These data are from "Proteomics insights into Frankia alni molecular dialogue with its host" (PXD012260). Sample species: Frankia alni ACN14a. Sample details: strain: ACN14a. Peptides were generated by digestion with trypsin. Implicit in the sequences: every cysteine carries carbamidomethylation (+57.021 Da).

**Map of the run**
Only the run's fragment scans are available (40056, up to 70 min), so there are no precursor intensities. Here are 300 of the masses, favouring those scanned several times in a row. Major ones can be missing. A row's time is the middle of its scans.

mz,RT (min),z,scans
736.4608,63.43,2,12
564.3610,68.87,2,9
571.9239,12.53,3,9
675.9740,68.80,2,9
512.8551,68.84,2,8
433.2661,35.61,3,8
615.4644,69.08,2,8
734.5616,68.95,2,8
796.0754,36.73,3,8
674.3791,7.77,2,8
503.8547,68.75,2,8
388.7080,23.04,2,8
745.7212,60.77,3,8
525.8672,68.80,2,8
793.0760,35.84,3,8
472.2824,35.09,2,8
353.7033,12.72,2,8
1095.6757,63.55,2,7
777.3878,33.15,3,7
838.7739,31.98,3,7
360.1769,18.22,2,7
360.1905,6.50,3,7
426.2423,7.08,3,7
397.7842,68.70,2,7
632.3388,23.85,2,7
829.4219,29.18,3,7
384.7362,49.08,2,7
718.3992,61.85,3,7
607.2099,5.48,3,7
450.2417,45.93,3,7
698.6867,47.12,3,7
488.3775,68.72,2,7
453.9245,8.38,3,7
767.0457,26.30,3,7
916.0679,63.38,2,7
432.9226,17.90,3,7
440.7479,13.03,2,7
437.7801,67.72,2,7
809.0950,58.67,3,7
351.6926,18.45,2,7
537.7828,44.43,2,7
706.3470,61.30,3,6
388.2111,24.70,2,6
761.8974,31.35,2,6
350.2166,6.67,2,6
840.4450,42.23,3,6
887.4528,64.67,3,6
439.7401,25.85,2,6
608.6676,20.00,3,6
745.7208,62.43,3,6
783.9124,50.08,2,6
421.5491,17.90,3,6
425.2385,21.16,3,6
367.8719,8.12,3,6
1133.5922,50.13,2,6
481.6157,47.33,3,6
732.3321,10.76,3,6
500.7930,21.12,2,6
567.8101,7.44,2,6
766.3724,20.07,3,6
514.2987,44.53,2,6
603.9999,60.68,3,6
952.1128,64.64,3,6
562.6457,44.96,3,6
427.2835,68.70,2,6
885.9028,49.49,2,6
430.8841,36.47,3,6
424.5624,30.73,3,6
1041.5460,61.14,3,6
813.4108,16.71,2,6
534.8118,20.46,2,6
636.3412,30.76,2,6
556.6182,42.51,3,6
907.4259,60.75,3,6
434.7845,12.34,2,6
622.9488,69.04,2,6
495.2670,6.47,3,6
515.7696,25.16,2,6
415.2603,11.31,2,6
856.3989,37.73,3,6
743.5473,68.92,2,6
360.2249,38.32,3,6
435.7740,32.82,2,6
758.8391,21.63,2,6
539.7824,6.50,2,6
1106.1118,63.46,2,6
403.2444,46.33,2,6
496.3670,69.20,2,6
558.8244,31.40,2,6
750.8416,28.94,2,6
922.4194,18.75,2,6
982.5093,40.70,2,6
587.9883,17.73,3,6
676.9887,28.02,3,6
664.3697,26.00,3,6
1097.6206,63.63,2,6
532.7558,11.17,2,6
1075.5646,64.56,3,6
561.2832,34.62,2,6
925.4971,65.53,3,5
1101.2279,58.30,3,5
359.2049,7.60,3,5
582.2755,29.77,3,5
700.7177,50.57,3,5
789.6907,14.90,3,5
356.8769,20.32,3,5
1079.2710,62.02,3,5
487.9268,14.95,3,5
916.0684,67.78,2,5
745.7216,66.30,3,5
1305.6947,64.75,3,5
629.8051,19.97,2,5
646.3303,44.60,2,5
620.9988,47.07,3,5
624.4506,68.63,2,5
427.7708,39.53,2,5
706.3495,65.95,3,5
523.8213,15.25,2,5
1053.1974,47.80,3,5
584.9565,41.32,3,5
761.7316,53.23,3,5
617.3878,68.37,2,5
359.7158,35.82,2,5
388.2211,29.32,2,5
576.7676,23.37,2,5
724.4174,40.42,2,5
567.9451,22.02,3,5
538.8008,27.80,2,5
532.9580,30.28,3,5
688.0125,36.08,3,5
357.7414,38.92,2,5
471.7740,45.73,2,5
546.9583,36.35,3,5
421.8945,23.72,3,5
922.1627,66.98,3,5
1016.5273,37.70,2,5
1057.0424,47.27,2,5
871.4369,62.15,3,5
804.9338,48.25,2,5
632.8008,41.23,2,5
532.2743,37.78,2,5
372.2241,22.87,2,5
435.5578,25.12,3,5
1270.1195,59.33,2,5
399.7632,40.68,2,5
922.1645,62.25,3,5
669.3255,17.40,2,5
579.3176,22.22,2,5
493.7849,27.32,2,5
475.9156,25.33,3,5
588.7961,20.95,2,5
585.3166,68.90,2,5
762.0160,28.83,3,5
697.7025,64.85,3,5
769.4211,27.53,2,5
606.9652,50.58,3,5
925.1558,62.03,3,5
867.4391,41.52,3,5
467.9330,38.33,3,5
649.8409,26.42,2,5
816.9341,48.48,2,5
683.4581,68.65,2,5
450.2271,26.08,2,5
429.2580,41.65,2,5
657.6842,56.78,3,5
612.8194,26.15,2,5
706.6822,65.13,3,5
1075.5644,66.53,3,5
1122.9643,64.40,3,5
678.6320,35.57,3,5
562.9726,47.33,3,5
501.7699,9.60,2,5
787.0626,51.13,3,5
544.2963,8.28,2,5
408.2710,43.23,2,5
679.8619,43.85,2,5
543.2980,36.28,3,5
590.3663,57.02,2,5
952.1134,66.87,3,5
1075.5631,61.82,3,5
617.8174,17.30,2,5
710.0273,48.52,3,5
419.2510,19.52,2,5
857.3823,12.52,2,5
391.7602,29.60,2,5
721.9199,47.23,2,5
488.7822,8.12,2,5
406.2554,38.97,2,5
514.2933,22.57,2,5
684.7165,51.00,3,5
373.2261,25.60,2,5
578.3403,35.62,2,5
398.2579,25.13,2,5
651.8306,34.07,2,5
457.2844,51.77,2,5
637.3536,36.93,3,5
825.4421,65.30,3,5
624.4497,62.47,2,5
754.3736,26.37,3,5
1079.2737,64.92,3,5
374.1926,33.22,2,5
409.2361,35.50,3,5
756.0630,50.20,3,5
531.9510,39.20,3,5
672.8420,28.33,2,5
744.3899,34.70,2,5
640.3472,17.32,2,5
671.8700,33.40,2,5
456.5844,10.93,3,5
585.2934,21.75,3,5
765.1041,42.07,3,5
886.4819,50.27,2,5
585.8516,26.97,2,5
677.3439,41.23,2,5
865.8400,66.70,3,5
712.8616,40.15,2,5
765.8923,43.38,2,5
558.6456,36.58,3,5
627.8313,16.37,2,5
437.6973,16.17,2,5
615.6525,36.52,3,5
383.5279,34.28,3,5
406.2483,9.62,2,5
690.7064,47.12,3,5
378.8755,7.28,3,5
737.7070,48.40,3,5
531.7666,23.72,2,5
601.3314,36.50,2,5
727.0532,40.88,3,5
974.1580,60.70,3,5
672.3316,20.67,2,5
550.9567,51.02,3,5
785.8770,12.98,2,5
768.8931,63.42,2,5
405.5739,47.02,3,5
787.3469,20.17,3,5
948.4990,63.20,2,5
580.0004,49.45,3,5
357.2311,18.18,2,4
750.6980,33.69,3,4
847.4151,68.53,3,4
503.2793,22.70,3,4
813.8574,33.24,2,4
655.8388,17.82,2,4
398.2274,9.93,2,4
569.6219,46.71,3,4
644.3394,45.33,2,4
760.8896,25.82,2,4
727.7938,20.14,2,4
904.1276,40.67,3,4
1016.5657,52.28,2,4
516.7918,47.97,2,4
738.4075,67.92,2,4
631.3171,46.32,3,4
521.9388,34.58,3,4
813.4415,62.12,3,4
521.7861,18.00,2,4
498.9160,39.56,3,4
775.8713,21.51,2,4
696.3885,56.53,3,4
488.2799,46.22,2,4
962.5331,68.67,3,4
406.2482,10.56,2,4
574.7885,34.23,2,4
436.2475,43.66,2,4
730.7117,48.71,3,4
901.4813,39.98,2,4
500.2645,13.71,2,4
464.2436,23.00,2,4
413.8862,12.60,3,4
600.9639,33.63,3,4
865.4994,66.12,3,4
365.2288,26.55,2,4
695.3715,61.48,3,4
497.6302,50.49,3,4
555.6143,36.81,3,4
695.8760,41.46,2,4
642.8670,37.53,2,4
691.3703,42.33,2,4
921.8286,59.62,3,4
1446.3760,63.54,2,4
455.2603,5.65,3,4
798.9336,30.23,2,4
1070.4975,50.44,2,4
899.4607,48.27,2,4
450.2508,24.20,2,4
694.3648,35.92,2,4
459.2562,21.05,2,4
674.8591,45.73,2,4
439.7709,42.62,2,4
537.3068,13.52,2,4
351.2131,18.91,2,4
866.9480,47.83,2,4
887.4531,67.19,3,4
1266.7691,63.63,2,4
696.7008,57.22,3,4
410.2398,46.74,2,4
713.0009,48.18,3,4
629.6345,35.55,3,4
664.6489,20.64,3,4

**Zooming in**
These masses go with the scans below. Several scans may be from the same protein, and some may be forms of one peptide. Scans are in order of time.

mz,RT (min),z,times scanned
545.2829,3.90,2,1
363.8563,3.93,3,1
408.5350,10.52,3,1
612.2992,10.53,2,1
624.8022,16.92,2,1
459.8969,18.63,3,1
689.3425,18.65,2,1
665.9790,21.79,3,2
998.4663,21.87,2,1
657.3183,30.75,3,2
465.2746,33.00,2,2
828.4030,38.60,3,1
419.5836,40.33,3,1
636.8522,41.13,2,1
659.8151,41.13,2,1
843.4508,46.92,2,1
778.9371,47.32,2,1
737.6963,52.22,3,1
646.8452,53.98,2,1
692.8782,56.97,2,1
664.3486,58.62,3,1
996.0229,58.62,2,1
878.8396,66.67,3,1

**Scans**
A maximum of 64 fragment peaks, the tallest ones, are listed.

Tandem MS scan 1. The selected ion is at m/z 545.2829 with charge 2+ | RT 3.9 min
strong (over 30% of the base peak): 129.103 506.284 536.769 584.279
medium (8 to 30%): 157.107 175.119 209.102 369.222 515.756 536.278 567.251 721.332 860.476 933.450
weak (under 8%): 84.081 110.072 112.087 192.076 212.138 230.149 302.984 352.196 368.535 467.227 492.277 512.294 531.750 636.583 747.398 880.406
Matched peaks: Imm-H (110.072); Imm-R-NH3 (112.087); y1-H2O (157.107); y1 (175.119); y3-NH3 (352.196); y3 (369.222); y9^2 (467.227); y4 (506.284); parent-H2O^2 (536.278); parent-NH3^2 (536.769); b6-NH3 (567.251); b6 (584.279); b7 (721.332); y9 (933.450)
Matches: {"RPGTGDHPPR": "90%"}
From: adenylyl-sulfate kinase (cysC, Q0RNY1)

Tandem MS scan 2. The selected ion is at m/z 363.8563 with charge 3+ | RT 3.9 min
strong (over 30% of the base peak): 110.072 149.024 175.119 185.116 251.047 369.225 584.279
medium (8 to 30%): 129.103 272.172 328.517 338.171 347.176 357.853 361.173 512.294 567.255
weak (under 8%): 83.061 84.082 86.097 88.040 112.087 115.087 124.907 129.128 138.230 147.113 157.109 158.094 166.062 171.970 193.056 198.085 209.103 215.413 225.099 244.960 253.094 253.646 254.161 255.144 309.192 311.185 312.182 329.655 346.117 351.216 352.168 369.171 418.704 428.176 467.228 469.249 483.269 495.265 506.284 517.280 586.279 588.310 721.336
Same neutral mass as scan 1, at another charge and at about the same time. The peaks in common include that scan's b6, b7, y1, y3, y4 and y9^2.
Matched peaks: Imm-D (88.040); Imm-H (110.072); Imm-R-NH3 (112.087); y1-H2O (157.109); y1-NH3 (158.094); y1 (175.119); y3^2 (185.116); internal-DH-CO (225.099); internal-DH (253.094); y4^2 (253.646); b2 (254.161); y2-NH3 (255.144); y2 (272.172); b3 (311.185); y3-H2O (351.216); b7-H2O^2 (352.168); parent-H2O^3 (357.853); b7^2 (361.173); y3 (369.225); y8^2 (418.704); internal-PGTGD (428.176); y9^2 (467.228); b5 (469.249); y4 (506.284); b6-NH3 (567.255); b6 (584.279); b7 (721.336)
Matches: {"RPGTGDHPPR": "99%"}
From: adenylyl-sulfate kinase (cysC, Q0RNY1)

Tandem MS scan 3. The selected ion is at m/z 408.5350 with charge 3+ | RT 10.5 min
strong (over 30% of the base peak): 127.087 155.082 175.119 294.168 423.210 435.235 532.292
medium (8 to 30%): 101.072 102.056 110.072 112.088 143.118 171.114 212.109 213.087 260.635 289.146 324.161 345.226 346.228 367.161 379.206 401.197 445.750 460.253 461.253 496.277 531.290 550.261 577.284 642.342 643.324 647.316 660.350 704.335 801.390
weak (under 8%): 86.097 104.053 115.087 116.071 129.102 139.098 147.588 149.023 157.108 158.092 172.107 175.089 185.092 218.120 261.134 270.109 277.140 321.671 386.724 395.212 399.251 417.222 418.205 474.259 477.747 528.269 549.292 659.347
Matched peaks: Imm-E (102.056); Imm-H (110.072); Imm-R-NH3 (112.088); b2^2 (147.588); y1-H2O (157.108); y1-NH3 (158.092); y1 (175.119); internal-PD-CO (185.092); b3^2 (212.109); internal-PD (213.087); y3^2 (218.120); b4^2 (260.635); internal-GPD (270.109); b2-NH3 (277.140); b5^2 (289.146); b2 (294.168); y5^2 (324.161); internal-PGPD (367.161); a3 (395.212); y7^2 (401.197); y3-H2O (417.222); y3-NH3 (418.205); b3 (423.210); y3 (435.235); a5 (549.292); y4 (550.261); b5 (577.284); y5 (647.316); y6 (704.335); y7 (801.390)
Matches: {"RHEPGPDPYR": "99%"}
From: adenylyl-sulfate kinase (cysC, Q0RNY1)
Likely co-fragmented peptide: GPQADAVR (2+), giving b2 (155.082); y3 (345.226); y4 (460.253); y5 (531.290); y6 (659.347)

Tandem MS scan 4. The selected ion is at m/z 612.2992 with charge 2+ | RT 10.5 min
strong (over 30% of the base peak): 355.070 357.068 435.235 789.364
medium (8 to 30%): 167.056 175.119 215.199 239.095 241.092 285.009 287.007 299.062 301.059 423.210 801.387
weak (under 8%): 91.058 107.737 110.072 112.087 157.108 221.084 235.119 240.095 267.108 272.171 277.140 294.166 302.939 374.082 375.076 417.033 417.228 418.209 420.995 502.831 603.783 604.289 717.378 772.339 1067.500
Same neutral mass as scan 3, in a different charge state and at about the same time. Recurring here: scan 3's b2, b3, y1, y3 and y7.
Matched peaks: Imm-H (110.072); Imm-R-NH3 (112.087); y1-H2O (157.108); y1 (175.119); internal-HE (267.108); b2-NH3 (277.140); b2 (294.166); y3-NH3 (418.209); b3 (423.210); y3 (435.235); parent-NH3^2 (603.783); parent-NH3^2 isotope (604.289); b7-NH3 (772.339); b7 (789.364); y7 (801.387); y9 (1067.500)
Matches: {"RHEPGPDPYR": "99%"}
From: adenylyl-sulfate kinase (cysC, Q0RNY1)

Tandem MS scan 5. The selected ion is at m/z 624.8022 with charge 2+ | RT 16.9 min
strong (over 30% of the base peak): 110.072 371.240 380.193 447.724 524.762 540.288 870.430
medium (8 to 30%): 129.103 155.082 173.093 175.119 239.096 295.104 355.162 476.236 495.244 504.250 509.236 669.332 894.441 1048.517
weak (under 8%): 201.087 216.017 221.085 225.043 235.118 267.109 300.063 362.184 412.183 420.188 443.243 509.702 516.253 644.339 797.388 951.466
Matched peaks: internal-PG (155.082); a2 (173.093); y1 (175.119); b2 (201.087); b4 (355.162); internal-PGPGA (380.193); y10^2 (447.724); y11^2 (476.236); b6 (509.236); y12-NH3^2 (516.253); y12^2 (524.762); y6 (540.288); y7 (669.332); y9 (797.388); y10 (894.441); y11 (951.466); y12 (1048.517)
Matches: {"AEPGPGAEPGPGGR": "99%"}
From: DUF881 domain-containing protein (FRAAL2266, Q0RNH3)

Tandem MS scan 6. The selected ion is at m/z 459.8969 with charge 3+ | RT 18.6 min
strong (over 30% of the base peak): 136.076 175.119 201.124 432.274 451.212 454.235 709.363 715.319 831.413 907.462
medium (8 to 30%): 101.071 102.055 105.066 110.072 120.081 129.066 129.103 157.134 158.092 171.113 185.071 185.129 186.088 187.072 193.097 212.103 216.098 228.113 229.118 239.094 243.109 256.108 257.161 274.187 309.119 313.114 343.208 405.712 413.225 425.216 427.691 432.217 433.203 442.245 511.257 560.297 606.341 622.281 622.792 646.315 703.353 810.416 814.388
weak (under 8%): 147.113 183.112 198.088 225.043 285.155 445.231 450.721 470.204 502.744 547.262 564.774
Matched peaks: Imm-E (102.055); Imm-F (120.081); y1-NH3 (158.092); y1 (175.119); a2 (201.124); b2 (229.118); internal-GAN (243.109); y7^2 (405.712); y8-H2O^2 (445.231); y8^2 (454.235); y9-NH3^2 (502.744); y9^2 (511.257); y6 (709.363); y7 (810.416); y8 (907.462)
Matches: {"VEGANPTGSFKDR": "99%"}
From: Threonine synthase (thrC, Q0RD96)

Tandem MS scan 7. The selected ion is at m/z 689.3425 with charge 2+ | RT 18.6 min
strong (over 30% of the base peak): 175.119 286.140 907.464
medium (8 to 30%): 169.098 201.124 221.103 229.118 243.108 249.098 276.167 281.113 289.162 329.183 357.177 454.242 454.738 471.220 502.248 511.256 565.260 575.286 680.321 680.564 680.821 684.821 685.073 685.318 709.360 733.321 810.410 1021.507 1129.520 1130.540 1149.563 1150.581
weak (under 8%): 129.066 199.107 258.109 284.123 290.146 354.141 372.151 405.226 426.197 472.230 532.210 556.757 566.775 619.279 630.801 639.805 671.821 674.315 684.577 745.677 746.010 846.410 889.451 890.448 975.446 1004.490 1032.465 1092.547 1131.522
Same neutral mass as scan 6, in a different charge state and at about the same time. The peaks in common include scan 6's b2, y1, y6, y7, y8 and y9^2.
Matched peaks: internal-GA (129.066); y1 (175.119); internal-PT (199.107); a2 (201.124); b2 (229.118); internal-GAN (243.108); internal-EGA (258.109); b3 (286.140); y2 (290.146); a4 (329.183); b4 (357.177); internal-EGAN (372.151); b5 (471.220); y9-H2O^2 (502.248); y9^2 (511.256); y11-NH3^2 (566.775); y11^2 (575.286); y12-H2O^2 (630.801); y12^2 (639.805); y6 (709.360); y7 (810.410); y8-H2O (889.451); y8-H2O isotope (890.448); y8 (907.464); y9 (1021.507); y10 (1092.547); y11 (1149.563)
Matches: {"VEGANPTGSFKDR": "99%"}
From: Threonine synthase (thrC, Q0RD96)

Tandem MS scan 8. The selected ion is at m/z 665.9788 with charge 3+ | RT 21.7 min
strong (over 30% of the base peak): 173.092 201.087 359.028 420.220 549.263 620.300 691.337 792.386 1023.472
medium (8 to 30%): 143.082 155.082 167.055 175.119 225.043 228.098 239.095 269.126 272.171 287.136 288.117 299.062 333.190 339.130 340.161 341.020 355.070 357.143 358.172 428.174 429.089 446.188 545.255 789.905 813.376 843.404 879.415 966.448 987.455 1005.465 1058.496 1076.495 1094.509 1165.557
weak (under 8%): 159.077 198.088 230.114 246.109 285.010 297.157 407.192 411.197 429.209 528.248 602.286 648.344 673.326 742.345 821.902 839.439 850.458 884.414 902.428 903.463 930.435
Matched peaks: internal-AA (143.082); internal-SA (159.077); a2 (173.092); y1 (175.119); b2 (201.087); internal-SSA-H2O (228.098); internal-ASA (230.114); internal-SSA (246.109); internal-GASA (287.136); b3 (288.117); y3 (333.190); b4-H2O (357.143); y4 (420.220); b5-H2O (428.174); b5 (446.188); b6 (545.255); y5 (549.263); y6 (620.300); y7 (691.337); b9-H2O (742.345); y8 (792.386); b10-H2O (813.376); y9 (879.415); b11-H2O (884.414); b11 (902.428); y10 (966.448); y11-H2O (1005.465); y11 (1023.472); y12-H2O (1076.495); y12 (1094.509); y13 (1165.557)
Matches: {"AESSAVGASAAAGSSTAAESSAR": "99%"}
From: Threonine synthase (thrC, Q0RD96)

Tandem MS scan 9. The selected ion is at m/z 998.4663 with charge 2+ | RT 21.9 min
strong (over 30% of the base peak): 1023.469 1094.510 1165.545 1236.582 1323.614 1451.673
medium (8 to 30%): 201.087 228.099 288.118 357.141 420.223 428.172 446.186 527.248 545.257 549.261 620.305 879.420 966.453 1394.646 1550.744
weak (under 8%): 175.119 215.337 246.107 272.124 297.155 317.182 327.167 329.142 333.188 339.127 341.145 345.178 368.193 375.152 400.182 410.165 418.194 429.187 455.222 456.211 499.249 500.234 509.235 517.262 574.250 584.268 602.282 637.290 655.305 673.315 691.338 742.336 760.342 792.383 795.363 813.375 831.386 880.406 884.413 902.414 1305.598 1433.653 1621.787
Same neutral mass as scan 8, at another charge and at about the same time. The peaks in common include scan 8's y6, y7, y8, y9, y10, y11, y12 and y13.
Matched peaks: y1 (175.119); b2 (201.087); internal-SSA-H2O (228.099); internal-SSA (246.107); internal-AAE (272.124); b3 (288.118); y3 (333.188); internal-SSAV (345.178); b4-H2O (357.141); b4 (375.152); a5 (418.194); y4 (420.223); b5-H2O (428.172); b5 (446.186); a6 (517.262); b6-H2O (527.248); b6 (545.257); y5 (549.261); b7-H2O (584.268); b7 (602.282); y6 (620.305); b8-H2O (655.305); b8 (673.315); y7 (691.338); b9-H2O (742.336); b9 (760.342); y8 (792.383); b10-H2O (813.375); b10 (831.386); y9 (879.420); b11-H2O (884.413); b11 (902.414); y10 (966.453); y11 (1023.469); y12 (1094.510); y13 (1165.545); y14 (1236.582); b16 (1305.598); y15 (1323.614); y16 (1394.646); y17-H2O (1433.653); y17 (1451.673); y18 (1550.744); y19 (1621.787)
Matches: {"AESSAVGASAAAGSSTAAESSAR": "99%"}
From: Threonine synthase (thrC, Q0RD96)

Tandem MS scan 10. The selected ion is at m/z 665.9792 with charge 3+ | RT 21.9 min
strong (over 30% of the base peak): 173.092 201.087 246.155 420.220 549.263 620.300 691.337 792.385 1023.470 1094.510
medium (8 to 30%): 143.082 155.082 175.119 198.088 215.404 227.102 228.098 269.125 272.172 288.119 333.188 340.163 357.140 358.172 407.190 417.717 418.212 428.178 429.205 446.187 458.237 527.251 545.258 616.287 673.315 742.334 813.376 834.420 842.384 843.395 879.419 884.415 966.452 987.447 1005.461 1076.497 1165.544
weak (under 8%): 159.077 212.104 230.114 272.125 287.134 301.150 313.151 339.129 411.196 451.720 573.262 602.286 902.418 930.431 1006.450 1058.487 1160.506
The same precursor as scan 8 and at about the same time. Recurring here: scan 8's y6, y7, y8, y9, y10, y11, y12 and y13.
Matched peaks: internal-AA (143.082); internal-SA (159.077); a2 (173.092); y1 (175.119); b2 (201.087); internal-ASA-H2O (212.104); internal-ASA (230.114); y2 (246.155); internal-AAE (272.125); internal-GASA (287.134); b3 (288.119); internal-ASAA (301.150); y3 (333.188); b4-H2O (357.140); y4 (420.220); b5-H2O (428.178); b5 (446.187); b6-H2O (527.251); b6 (545.258); y5 (549.263); y6 (620.300); b8 (673.315); y7 (691.337); b9-H2O (742.334); y8 (792.385); b10-H2O (813.376); y9 (879.419); b11-H2O (884.415); b11 (902.418); y10 (966.452); y11-H2O (1005.461); y11-NH3 (1006.450); y11 (1023.470); y12-H2O (1076.497); y12 (1094.510); y13 (1165.544)
Matches: {"AESSAVGASAAAGSSTAAESSAR": "99%"}
From: Threonine synthase (thrC, Q0RD96)

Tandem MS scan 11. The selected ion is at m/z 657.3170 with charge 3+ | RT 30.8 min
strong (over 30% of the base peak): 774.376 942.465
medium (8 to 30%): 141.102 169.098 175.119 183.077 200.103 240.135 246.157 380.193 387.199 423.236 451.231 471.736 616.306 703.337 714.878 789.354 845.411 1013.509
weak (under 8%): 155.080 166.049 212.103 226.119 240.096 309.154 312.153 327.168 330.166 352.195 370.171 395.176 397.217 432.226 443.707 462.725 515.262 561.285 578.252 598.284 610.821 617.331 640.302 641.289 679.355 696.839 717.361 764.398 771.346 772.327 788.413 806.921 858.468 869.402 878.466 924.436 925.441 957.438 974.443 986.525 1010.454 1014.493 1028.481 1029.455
Matched peaks: internal-PA-CO (141.102); internal-PG (155.080); internal-PA (169.098); y1 (175.119); b2-NH3 (183.077); b2 (200.103); internal-PGG (212.103); internal-QP (226.119); internal-PAA (240.135); internal-PGGP (309.154); internal-TQP (327.168); y3-NH3 (370.171); internal-PGGPA (380.193); y3 (387.199); internal-PGGPAA (451.231); y9^2 (471.736); y4 (515.262); y5 (616.306); y6 (703.337); b9-H2O (771.346); b9-NH3 (772.327); y7 (774.376); b9 (789.354); y8 (845.411); y9-NH3 (925.441); y9 (942.465); b11 (957.438); y10 (1013.509); b12 (1028.481)
Matches: {"AQSGSFPGGPAAPAASTQPDR": "99%"}
From: Threonine synthase (thrC, Q0RD96)

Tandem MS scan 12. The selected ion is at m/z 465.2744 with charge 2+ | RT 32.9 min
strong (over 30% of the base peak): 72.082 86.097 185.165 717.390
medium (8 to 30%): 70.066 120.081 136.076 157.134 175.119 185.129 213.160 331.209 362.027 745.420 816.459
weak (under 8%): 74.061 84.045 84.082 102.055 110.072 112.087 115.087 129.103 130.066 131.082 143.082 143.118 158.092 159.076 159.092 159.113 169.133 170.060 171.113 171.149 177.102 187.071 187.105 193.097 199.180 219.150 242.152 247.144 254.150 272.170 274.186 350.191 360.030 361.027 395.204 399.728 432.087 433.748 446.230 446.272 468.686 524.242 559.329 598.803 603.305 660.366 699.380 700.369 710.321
Matched peaks: Imm-V (72.082); Imm-T (74.061); Imm-L/I (86.097); Imm-R-NH3 (112.087); internal-GT-CO (131.082); y1-NH3 (158.092); internal-GT (159.076); y1 (175.119); a2 (185.165); b2 (213.160); y2 (274.186); y3 (331.209); y7-H2O^2 (350.191); y8-H2O^2 (399.728); y6 (660.366); y7-H2O (699.380); y7-NH3 (700.369); y7 (717.390); y8 (816.459)
Matches: {"LVGTLDGVR": "99%"}
From: adenylyl-sulfate kinase (cysC, Q0RNY1)

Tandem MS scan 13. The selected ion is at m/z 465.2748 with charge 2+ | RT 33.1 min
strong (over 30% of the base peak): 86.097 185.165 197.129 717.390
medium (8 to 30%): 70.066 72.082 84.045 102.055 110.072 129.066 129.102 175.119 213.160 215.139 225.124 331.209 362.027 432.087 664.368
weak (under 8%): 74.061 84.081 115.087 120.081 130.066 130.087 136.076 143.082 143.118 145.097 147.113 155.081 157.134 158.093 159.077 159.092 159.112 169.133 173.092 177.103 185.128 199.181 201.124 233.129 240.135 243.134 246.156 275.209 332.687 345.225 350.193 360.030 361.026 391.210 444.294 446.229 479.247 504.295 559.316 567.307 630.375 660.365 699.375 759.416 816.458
The same precursor as scan 12 and at about the same time. Shared peaks include scan 12's b2, y1, y3, y6, y7 and y8.
Matched peaks: Imm-V (72.082); Imm-T (74.061); Imm-L/I (86.097); y1-NH3 (158.093); internal-GT (159.077); y1 (175.119); a2 (185.165); internal-TL-H2O (197.129); b2 (213.160); internal-TL (215.139); y3 (331.209); y7-H2O^2 (350.193); y5 (559.316); y6 (660.365); y7-H2O (699.375); y7 (717.390); y8 (816.458)
Matches: {"LVGTLDGVR": "99%"}
From: adenylyl-sulfate kinase (cysC, Q0RNY1)

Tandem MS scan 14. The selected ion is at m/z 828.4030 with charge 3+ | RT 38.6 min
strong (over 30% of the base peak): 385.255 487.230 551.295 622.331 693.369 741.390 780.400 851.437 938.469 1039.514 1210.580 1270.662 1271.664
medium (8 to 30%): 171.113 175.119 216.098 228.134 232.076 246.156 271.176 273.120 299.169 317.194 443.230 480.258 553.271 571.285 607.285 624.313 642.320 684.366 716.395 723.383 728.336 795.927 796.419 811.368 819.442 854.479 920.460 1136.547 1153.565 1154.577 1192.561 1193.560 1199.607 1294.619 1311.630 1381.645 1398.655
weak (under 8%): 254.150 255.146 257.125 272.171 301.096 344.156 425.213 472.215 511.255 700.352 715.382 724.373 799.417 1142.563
Matched peaks: b2 (171.113); y1 (175.119); internal-SQ (216.098); b3 (228.134); internal-CA (232.076); y2 (246.156); a4 (271.176); internal-GSQ (273.120); b4 (299.169); y3 (317.194); internal-AGSQ (344.156); b6-H2O (425.213); b6 (443.230); y4 (480.258); y11-H2O^2 (511.255); y5 (551.295); b7-H2O (553.271); b7 (571.285); y6 (622.331); b8-H2O (624.313); b8 (642.320); y7 (693.369); b9-H2O (723.383); b9 (741.390); y8 (780.400); y9 (851.437); b10 (854.479); y10-H2O (920.460); y10 (938.469); y11 (1039.514); y12 (1153.565); y12 isotope (1154.577); y13-H2O (1192.561); y13-NH3 (1193.560); y13 (1210.580); y14 (1311.630); y15-NH3 (1381.645); y15 (1398.655)
Matches: {"AVGAGSQAVICASTGNTSASAAAYAAR": "99%"}
From: Threonine synthase (thrC, Q0RD96)

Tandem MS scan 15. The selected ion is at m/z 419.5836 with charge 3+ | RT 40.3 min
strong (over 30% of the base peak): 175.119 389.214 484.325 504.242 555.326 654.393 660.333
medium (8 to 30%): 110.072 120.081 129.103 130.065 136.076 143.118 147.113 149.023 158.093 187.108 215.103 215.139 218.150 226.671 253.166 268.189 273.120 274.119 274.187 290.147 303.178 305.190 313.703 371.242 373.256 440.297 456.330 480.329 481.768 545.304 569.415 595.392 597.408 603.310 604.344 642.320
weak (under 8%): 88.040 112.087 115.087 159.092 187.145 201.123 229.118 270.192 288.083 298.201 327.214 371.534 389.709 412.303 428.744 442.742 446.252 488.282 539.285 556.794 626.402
Matched peaks: Imm-D (88.040); Imm-R-NH3 (112.087); y1-NH3 (158.093); y1 (175.119); b2-NH3 (253.166); b2 (270.192); y2 (274.187); internal-DGD (288.083); b3 (371.242); y3 (373.256); b8^2 (442.742); a4 (456.330); b4 (484.325); y4 (488.282); y5 (545.304); a5 (569.415); b5 (597.408); y6-H2O (642.320); y6 (660.333)
Matches: {"RITLLDGDVVR": "99%"}
From: adenylyl-sulfate kinase (cysC, Q0RNY1)

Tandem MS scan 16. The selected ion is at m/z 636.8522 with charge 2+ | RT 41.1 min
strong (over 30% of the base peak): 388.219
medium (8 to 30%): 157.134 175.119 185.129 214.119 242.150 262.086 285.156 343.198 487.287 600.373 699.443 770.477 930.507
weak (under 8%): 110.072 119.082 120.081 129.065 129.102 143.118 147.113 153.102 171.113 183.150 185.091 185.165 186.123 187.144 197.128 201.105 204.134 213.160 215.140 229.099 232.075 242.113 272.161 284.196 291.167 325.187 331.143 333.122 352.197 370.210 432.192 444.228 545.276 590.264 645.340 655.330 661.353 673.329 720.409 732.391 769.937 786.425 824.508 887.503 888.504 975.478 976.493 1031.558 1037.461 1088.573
Matched peaks: b2 (129.065); y1-H2O (129.102); internal-GI-CO (143.118); y1 (147.113); internal-GI (171.113); internal-PS (185.091); internal-VL-CO (185.165); y2-H2O (186.123); internal-IT-CO (187.144); internal-VP (197.128); y2 (204.134); internal-VL (213.160); internal-IT (215.140); internal-CA (232.075); internal-PSG (242.113); b3 (242.150); internal-TC (262.086); internal-GIT (272.161); internal-AVL (284.196); y3 (291.167); b4-H2O (325.187); internal-CAV (331.143); internal-TCA (333.122); b4 (343.198); y4-H2O (370.210); y4 (388.219); internal-GITC (432.192); internal-CAVL (444.228); y5 (487.287); y6 (600.373); a7 (645.340); b7-H2O (655.330); b7 (673.329); y7 (699.443); y8 (770.477); b8 (786.425); y9 (930.507); y10 (1031.558)
Matches: {"AGITCAVLVPSGK": "99%"}
From: Threonine synthase (thrC, Q0RD96)

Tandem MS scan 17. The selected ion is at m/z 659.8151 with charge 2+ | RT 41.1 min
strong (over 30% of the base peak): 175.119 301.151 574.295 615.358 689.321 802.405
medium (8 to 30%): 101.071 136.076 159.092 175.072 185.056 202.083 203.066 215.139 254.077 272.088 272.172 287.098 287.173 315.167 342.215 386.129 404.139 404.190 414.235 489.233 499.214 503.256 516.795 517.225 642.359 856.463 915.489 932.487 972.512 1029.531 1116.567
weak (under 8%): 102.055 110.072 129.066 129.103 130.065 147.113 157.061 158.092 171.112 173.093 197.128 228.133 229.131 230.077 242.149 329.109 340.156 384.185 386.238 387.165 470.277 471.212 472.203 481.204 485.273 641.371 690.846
Matched peaks: y1-NH3 (158.092); internal-GL (171.112); a2 (175.072); y1 (175.119); b2-H2O (185.056); internal-SGG (202.083); b2 (203.066); internal-GGL (228.133); internal-ND (230.077); b3-H2O (272.088); internal-SGGL (315.167); b4-H2O (329.109); b5-H2O (386.129); y3-NH3 (387.165); b5 (404.139); y3 (404.190); a6 (489.233); b6-H2O (499.214); y4 (503.256); b6 (517.225); y5 (574.295); y6 (689.321); y7 (802.405); y8 (915.489); y9 (972.512); y10 (1029.531); y11 (1116.567)
Matches: {"DSSGGLIDAVNDR": "99%"}
From: Threonine synthase (thrC, Q0RD96)

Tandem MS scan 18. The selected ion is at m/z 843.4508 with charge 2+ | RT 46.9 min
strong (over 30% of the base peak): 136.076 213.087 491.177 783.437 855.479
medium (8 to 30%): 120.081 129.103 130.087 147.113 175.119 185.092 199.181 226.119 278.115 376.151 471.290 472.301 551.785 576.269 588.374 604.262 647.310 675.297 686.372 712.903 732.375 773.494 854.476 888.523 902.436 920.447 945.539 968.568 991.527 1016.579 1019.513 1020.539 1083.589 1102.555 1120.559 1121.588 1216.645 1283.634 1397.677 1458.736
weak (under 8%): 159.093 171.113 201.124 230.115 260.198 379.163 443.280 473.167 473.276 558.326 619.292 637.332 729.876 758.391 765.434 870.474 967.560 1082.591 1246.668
Matched peaks: y1 (175.119); y5 (576.269); y6 (647.310); y14^2 (729.876); b8 (855.479)
Matches: {"VQVGERSVALAGTQDR": "55%"}
From: DUF881 domain-containing protein (FRAAL2266, Q0RNH3), if the peptide is right

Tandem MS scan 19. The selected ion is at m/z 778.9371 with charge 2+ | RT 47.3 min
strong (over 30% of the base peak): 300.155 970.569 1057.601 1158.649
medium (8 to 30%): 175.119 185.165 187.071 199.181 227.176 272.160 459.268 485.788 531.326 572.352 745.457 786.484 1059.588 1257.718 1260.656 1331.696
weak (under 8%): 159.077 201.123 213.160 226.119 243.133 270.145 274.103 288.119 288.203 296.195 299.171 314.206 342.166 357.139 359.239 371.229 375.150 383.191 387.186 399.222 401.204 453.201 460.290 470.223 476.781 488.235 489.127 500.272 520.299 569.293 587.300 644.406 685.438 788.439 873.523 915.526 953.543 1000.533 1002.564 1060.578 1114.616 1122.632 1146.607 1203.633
Matched peaks: a2 (159.077); y1 (175.119); internal-IV-CO (185.165); b2 (187.071); internal-VT (201.123); internal-IV (213.160); internal-PQ (226.119); internal-EI (243.133); a3 (272.160); y2 (288.203); internal-IVT-H2O (296.195); b3 (300.155); internal-IVT (314.206); y3 (359.239); a4 (371.229); b4 (399.222); y4 (460.290); y9-H2O^2 (476.781); y9^2 (485.788); b5 (500.272); y10-H2O^2 (520.299); y5 (531.326); b6-H2O (569.293); b6 (587.300); y6 (644.406); y7 (745.457); y8 (873.523); y9-NH3 (953.543); y9 (970.569); y10 (1057.601); y11 (1158.649); y12 (1257.718)
Matches: {"GEIVTSPQTIATAIR": "99%"}
From: Threonine synthase (thrC, Q0RD96)
Likely co-fragmented peptide: LLAGGSGSETLLGGAVR (2+), giving b2 (227.176); y5 (459.268); y6 (572.352); y7 (685.438); y8 (786.484); y9 (915.526); y10 (1002.564); y12 (1146.607); y13 (1203.633); y14 (1260.656); y15 (1331.696)

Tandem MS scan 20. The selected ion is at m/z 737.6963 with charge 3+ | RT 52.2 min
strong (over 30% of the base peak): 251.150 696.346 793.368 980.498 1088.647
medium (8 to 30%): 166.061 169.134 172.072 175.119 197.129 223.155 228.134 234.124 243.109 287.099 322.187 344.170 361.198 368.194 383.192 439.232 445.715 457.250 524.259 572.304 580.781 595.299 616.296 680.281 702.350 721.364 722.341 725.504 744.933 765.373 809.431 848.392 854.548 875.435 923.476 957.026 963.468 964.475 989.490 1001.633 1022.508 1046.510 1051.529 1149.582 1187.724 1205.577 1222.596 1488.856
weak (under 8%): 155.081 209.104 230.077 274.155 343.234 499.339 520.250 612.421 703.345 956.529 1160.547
Matched peaks: internal-PV-CO (169.134); internal-GN (172.072); y1 (175.119); internal-PV (197.129); internal-NI (228.134); internal-GNA (243.109); y2-NH3 (344.170); y2 (361.198); internal-PVGN (368.194); b4 (383.192); internal-PVGNA (439.232); b8^2 (445.715); b5 (520.250); y3 (524.259); b11^2 (580.781); y4 (595.299); b12^2 (616.296); b6 (680.281); y5 (696.346); a7 (765.373); b7 (793.368); y6 (809.431); y7 (923.476); y8-NH3 (963.468); y17^2 (964.475); y8 (980.498); b9 (989.490); b10 (1046.510); y9 (1051.529); b11 (1160.547); y11-NH3 (1205.577); y11 (1222.596)
Matches: {"APDVHCLPVGNAGNITAYWR": "99%"}
From: Threonine synthase (thrC, Q0RD96)
Likely co-fragmented peptide: LHAVDGQPGFVSFELLRPVK (3+), giving b2 (251.150); b3 (322.187); y3 (343.234); y4 (499.339); y5 (612.421); b7 (721.364); y6 (725.504); y7 (854.548); b9 (875.435); b10 (1022.508); y9 (1088.647); y13 (1488.856)

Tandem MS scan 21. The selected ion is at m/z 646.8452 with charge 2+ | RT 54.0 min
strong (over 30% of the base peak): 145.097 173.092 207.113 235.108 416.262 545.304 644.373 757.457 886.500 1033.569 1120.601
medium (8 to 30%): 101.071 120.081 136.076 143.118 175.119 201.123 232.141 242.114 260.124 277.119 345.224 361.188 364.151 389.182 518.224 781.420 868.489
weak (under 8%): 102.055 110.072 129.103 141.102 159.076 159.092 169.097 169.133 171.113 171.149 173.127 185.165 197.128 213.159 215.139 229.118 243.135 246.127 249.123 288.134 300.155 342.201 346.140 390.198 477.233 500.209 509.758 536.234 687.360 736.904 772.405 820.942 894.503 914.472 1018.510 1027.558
Matched peaks: Imm-E (102.055); Imm-F (120.081); internal-LG-CO (143.118); a2 (145.097); internal-AS (159.076); internal-LG (171.113); b2 (173.092); y1 (175.119); internal-IV-CO (185.165); internal-VE-CO (201.123); internal-SF-CO (207.113); internal-IV (213.159); internal-EI-CO (215.139); internal-VE (229.118); y2 (232.141); internal-SF (235.108); b3-H2O (242.114); internal-EI (243.135); internal-FE-CO (249.123); b3 (260.124); internal-FE (277.119); internal-VEA (300.155); internal-EIV (342.201); y3 (345.224); internal-SFE-H2O (346.140); internal-SFE (364.151); b4-H2O (389.182); y4 (416.262); internal-SFEI (477.233); b5-H2O (518.224); b5 (536.234); y5 (545.304); y6 (644.373); y7 (757.457); y8-H2O (868.489); y8 (886.500); y9 (1033.569); y10 (1120.601)
Matches: {"TASFEIVEALGR": "99%"}
From: Threonine synthase (thrC, Q0RD96)

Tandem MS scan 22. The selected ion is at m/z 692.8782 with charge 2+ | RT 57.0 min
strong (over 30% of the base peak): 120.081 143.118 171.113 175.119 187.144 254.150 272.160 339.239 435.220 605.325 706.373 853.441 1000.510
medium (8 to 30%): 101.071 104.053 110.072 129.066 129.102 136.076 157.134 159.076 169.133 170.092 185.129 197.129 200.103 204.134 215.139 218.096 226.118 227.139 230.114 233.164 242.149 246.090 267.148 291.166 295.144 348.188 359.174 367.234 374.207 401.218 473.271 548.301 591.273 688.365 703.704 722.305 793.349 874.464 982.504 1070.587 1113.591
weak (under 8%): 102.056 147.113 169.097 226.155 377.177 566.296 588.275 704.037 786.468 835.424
Matched peaks: Imm-F (120.081); y1-H2O (129.102); a2 (143.118); y1 (147.113); internal-TG (159.076); b2 (171.113); internal-LT-CO (187.144); internal-LT-H2O (197.129); y2 (204.134); internal-LT (215.139); b3-H2O (254.150); internal-FF-CO (267.148); b3 (272.160); y3 (291.166); internal-FF (295.144); y4 (348.188); b4-H2O (367.234); y5 (435.220); y6 (548.301); y7 (605.325); y8-H2O (688.365); y8 (706.373); y9-H2O (835.424); y9 (853.441); y10-H2O (982.504); y10 (1000.510); y11 (1113.591)
Matches: {"GLTIFFTGLSGSGK": "99%"}
From: adenylyl-sulfate kinase (cysC, Q0RNY1)

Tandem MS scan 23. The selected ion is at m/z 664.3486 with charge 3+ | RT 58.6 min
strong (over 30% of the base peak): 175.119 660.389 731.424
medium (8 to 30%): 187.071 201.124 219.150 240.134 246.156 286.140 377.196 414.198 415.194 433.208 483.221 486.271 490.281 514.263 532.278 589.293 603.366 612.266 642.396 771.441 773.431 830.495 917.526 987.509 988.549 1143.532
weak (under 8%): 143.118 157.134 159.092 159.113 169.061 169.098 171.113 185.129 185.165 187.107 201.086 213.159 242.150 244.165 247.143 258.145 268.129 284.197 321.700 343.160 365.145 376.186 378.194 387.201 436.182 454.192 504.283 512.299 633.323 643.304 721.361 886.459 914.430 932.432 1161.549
Matched peaks: internal-VA-CO (143.118); internal-SV-CO (159.113); b2-H2O (169.061); internal-SV-H2O (169.098); internal-VA (171.113); y1 (175.119); b2 (187.071); internal-SV (187.107); internal-VF-CO (219.150); internal-AGL (242.150); y2 (246.156); internal-VF (247.143); a3 (258.145); b3-H2O (268.129); internal-GLL (284.197); b3 (286.140); internal-PSSA (343.160); internal-FVE (376.186); y3 (377.196); internal-PSSAA (414.198); b4-H2O (415.194); b4 (433.208); y10-NH3^2 (486.271); y4 (490.281); a5 (504.283); b5-H2O (514.263); b5 (532.278); y5 (603.366); b6-H2O (643.304); y6 (660.389); y7 (731.424); y8 (830.495); b9-H2O (914.430); y9 (917.526); b9 (932.432); b12-H2O (1143.532); b12 (1161.549)
Matches: {"EGVFVEPSSAASVAGLLMAR": "99%"}
From: Threonine synthase (thrC, Q0RD96)

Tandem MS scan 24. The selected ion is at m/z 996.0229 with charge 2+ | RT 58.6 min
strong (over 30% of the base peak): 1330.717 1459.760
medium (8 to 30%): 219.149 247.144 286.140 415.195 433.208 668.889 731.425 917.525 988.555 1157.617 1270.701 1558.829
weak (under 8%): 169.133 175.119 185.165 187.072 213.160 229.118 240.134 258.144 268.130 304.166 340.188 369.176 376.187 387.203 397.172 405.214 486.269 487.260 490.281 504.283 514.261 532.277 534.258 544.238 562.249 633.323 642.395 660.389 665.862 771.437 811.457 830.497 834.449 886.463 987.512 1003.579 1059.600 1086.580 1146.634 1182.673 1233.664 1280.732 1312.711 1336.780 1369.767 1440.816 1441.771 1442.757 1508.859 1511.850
The same neutral mass as scan 23, at another charge and at about the same time. Shared peaks include scan 23's b4, b5, y1, y4, y6, y7, y8 and y9.
Matched peaks: y1 (175.119); b2 (187.072); internal-VF-CO (219.149); internal-VE (229.118); internal-VF (247.144); a3 (258.144); b3-H2O (268.130); b3 (286.140); internal-GVF (304.166); internal-FVE (376.187); a4 (405.214); b4-H2O (415.195); b4 (433.208); y10-NH3^2 (486.269); y4 (490.281); a5 (504.283); b5-H2O (514.261); b5 (532.277); y6 (660.389); y14^2 (665.862); y7 (731.425); y8 (830.497); y9 (917.525); parent-NH3^2 (987.512); y10 (988.555); y11 (1059.600); y12 (1146.634); y13 (1233.664); y14-H2O (1312.711); y14 (1330.717); y15 (1459.760); y16 (1558.829)
Matches: {"EGVFVEPSSAASVAGLLMAR": "90%"}
From: Threonine synthase (thrC, Q0RD96)

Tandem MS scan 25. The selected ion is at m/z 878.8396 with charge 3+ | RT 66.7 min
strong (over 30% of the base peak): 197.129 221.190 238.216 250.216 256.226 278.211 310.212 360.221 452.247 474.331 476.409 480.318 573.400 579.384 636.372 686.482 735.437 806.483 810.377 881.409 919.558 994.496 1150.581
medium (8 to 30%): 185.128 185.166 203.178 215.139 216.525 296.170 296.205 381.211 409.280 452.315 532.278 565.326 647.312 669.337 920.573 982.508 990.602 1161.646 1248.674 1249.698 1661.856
Matched peaks: no ion series assigned
Matches: not identified
Part of the spectrum fits: AQLNAATTTVQGSGWGVLAYDATGQR (3+), giving y6 (647.312); y7 (810.377); y8 (881.409); y9 (994.496); y11 (1150.581)

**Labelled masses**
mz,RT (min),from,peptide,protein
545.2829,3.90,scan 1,RPGTGDHPPR,cysC
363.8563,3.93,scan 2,RPGTGDHPPR,cysC
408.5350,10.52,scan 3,RHEPGPDPYR,cysC
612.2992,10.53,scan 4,RHEPGPDPYR,cysC
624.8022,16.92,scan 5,AEPGPGAEPGPGGR,DUF881 domain-containing protein (Q0RNH3)
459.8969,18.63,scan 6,VEGANPTGSFKDR,thrC
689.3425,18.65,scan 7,VEGANPTGSFKDR,thrC
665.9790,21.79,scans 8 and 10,AESSAVGASAAAGSSTAAESSAR,thrC
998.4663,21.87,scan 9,AESSAVGASAAAGSSTAAESSAR,thrC
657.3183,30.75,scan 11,AQSGSFPGGPAAPAASTQPDR,thrC
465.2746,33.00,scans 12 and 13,LVGTLDGVR,cysC
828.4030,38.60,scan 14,AVGAGSQAVICASTGNTSASAAAYAAR,thrC
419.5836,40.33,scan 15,RITLLDGDVVR,cysC
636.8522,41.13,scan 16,AGITCAVLVPSGK,thrC
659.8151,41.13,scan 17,DSSGGLIDAVNDR,thrC
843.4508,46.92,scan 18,VQVGERSVALAGTQDR (uncertain),"DUF881 domain-containing protein (Q0RNH3), if the peptide is right"
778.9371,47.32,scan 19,GEIVTSPQTIATAIR,thrC
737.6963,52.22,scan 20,APDVHCLPVGNAGNITAYWR,thrC
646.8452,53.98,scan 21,TASFEIVEALGR,thrC
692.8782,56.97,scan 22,GLTIFFTGLSGSGK,cysC
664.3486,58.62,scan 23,EGVFVEPSSAASVAGLLMAR,thrC
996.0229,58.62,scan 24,EGVFVEPSSAASVAGLLMAR,thrC
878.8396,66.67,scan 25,unknown,-

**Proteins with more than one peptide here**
- Scans 1, 2, 3, 4, 12, 13, 15 and 22: 5 peptides of adenylyl-sulfate kinase (cysC, Q0RNY1). These scans cover residues 140-148, 270-289, 464-477 and 495-505 of its 642 residues.
- Scans 6, 7, 8, 9, 10, 11, 14, 16, 17, 19, 20, 21, 23 and 24: 10 peptides of Threonine synthase (thrC, Q0RD96). These scans cover residues 9-52, 104-116, 125-164, 219-250, 280-294, 309-321 and 334-353 of its 405 residues.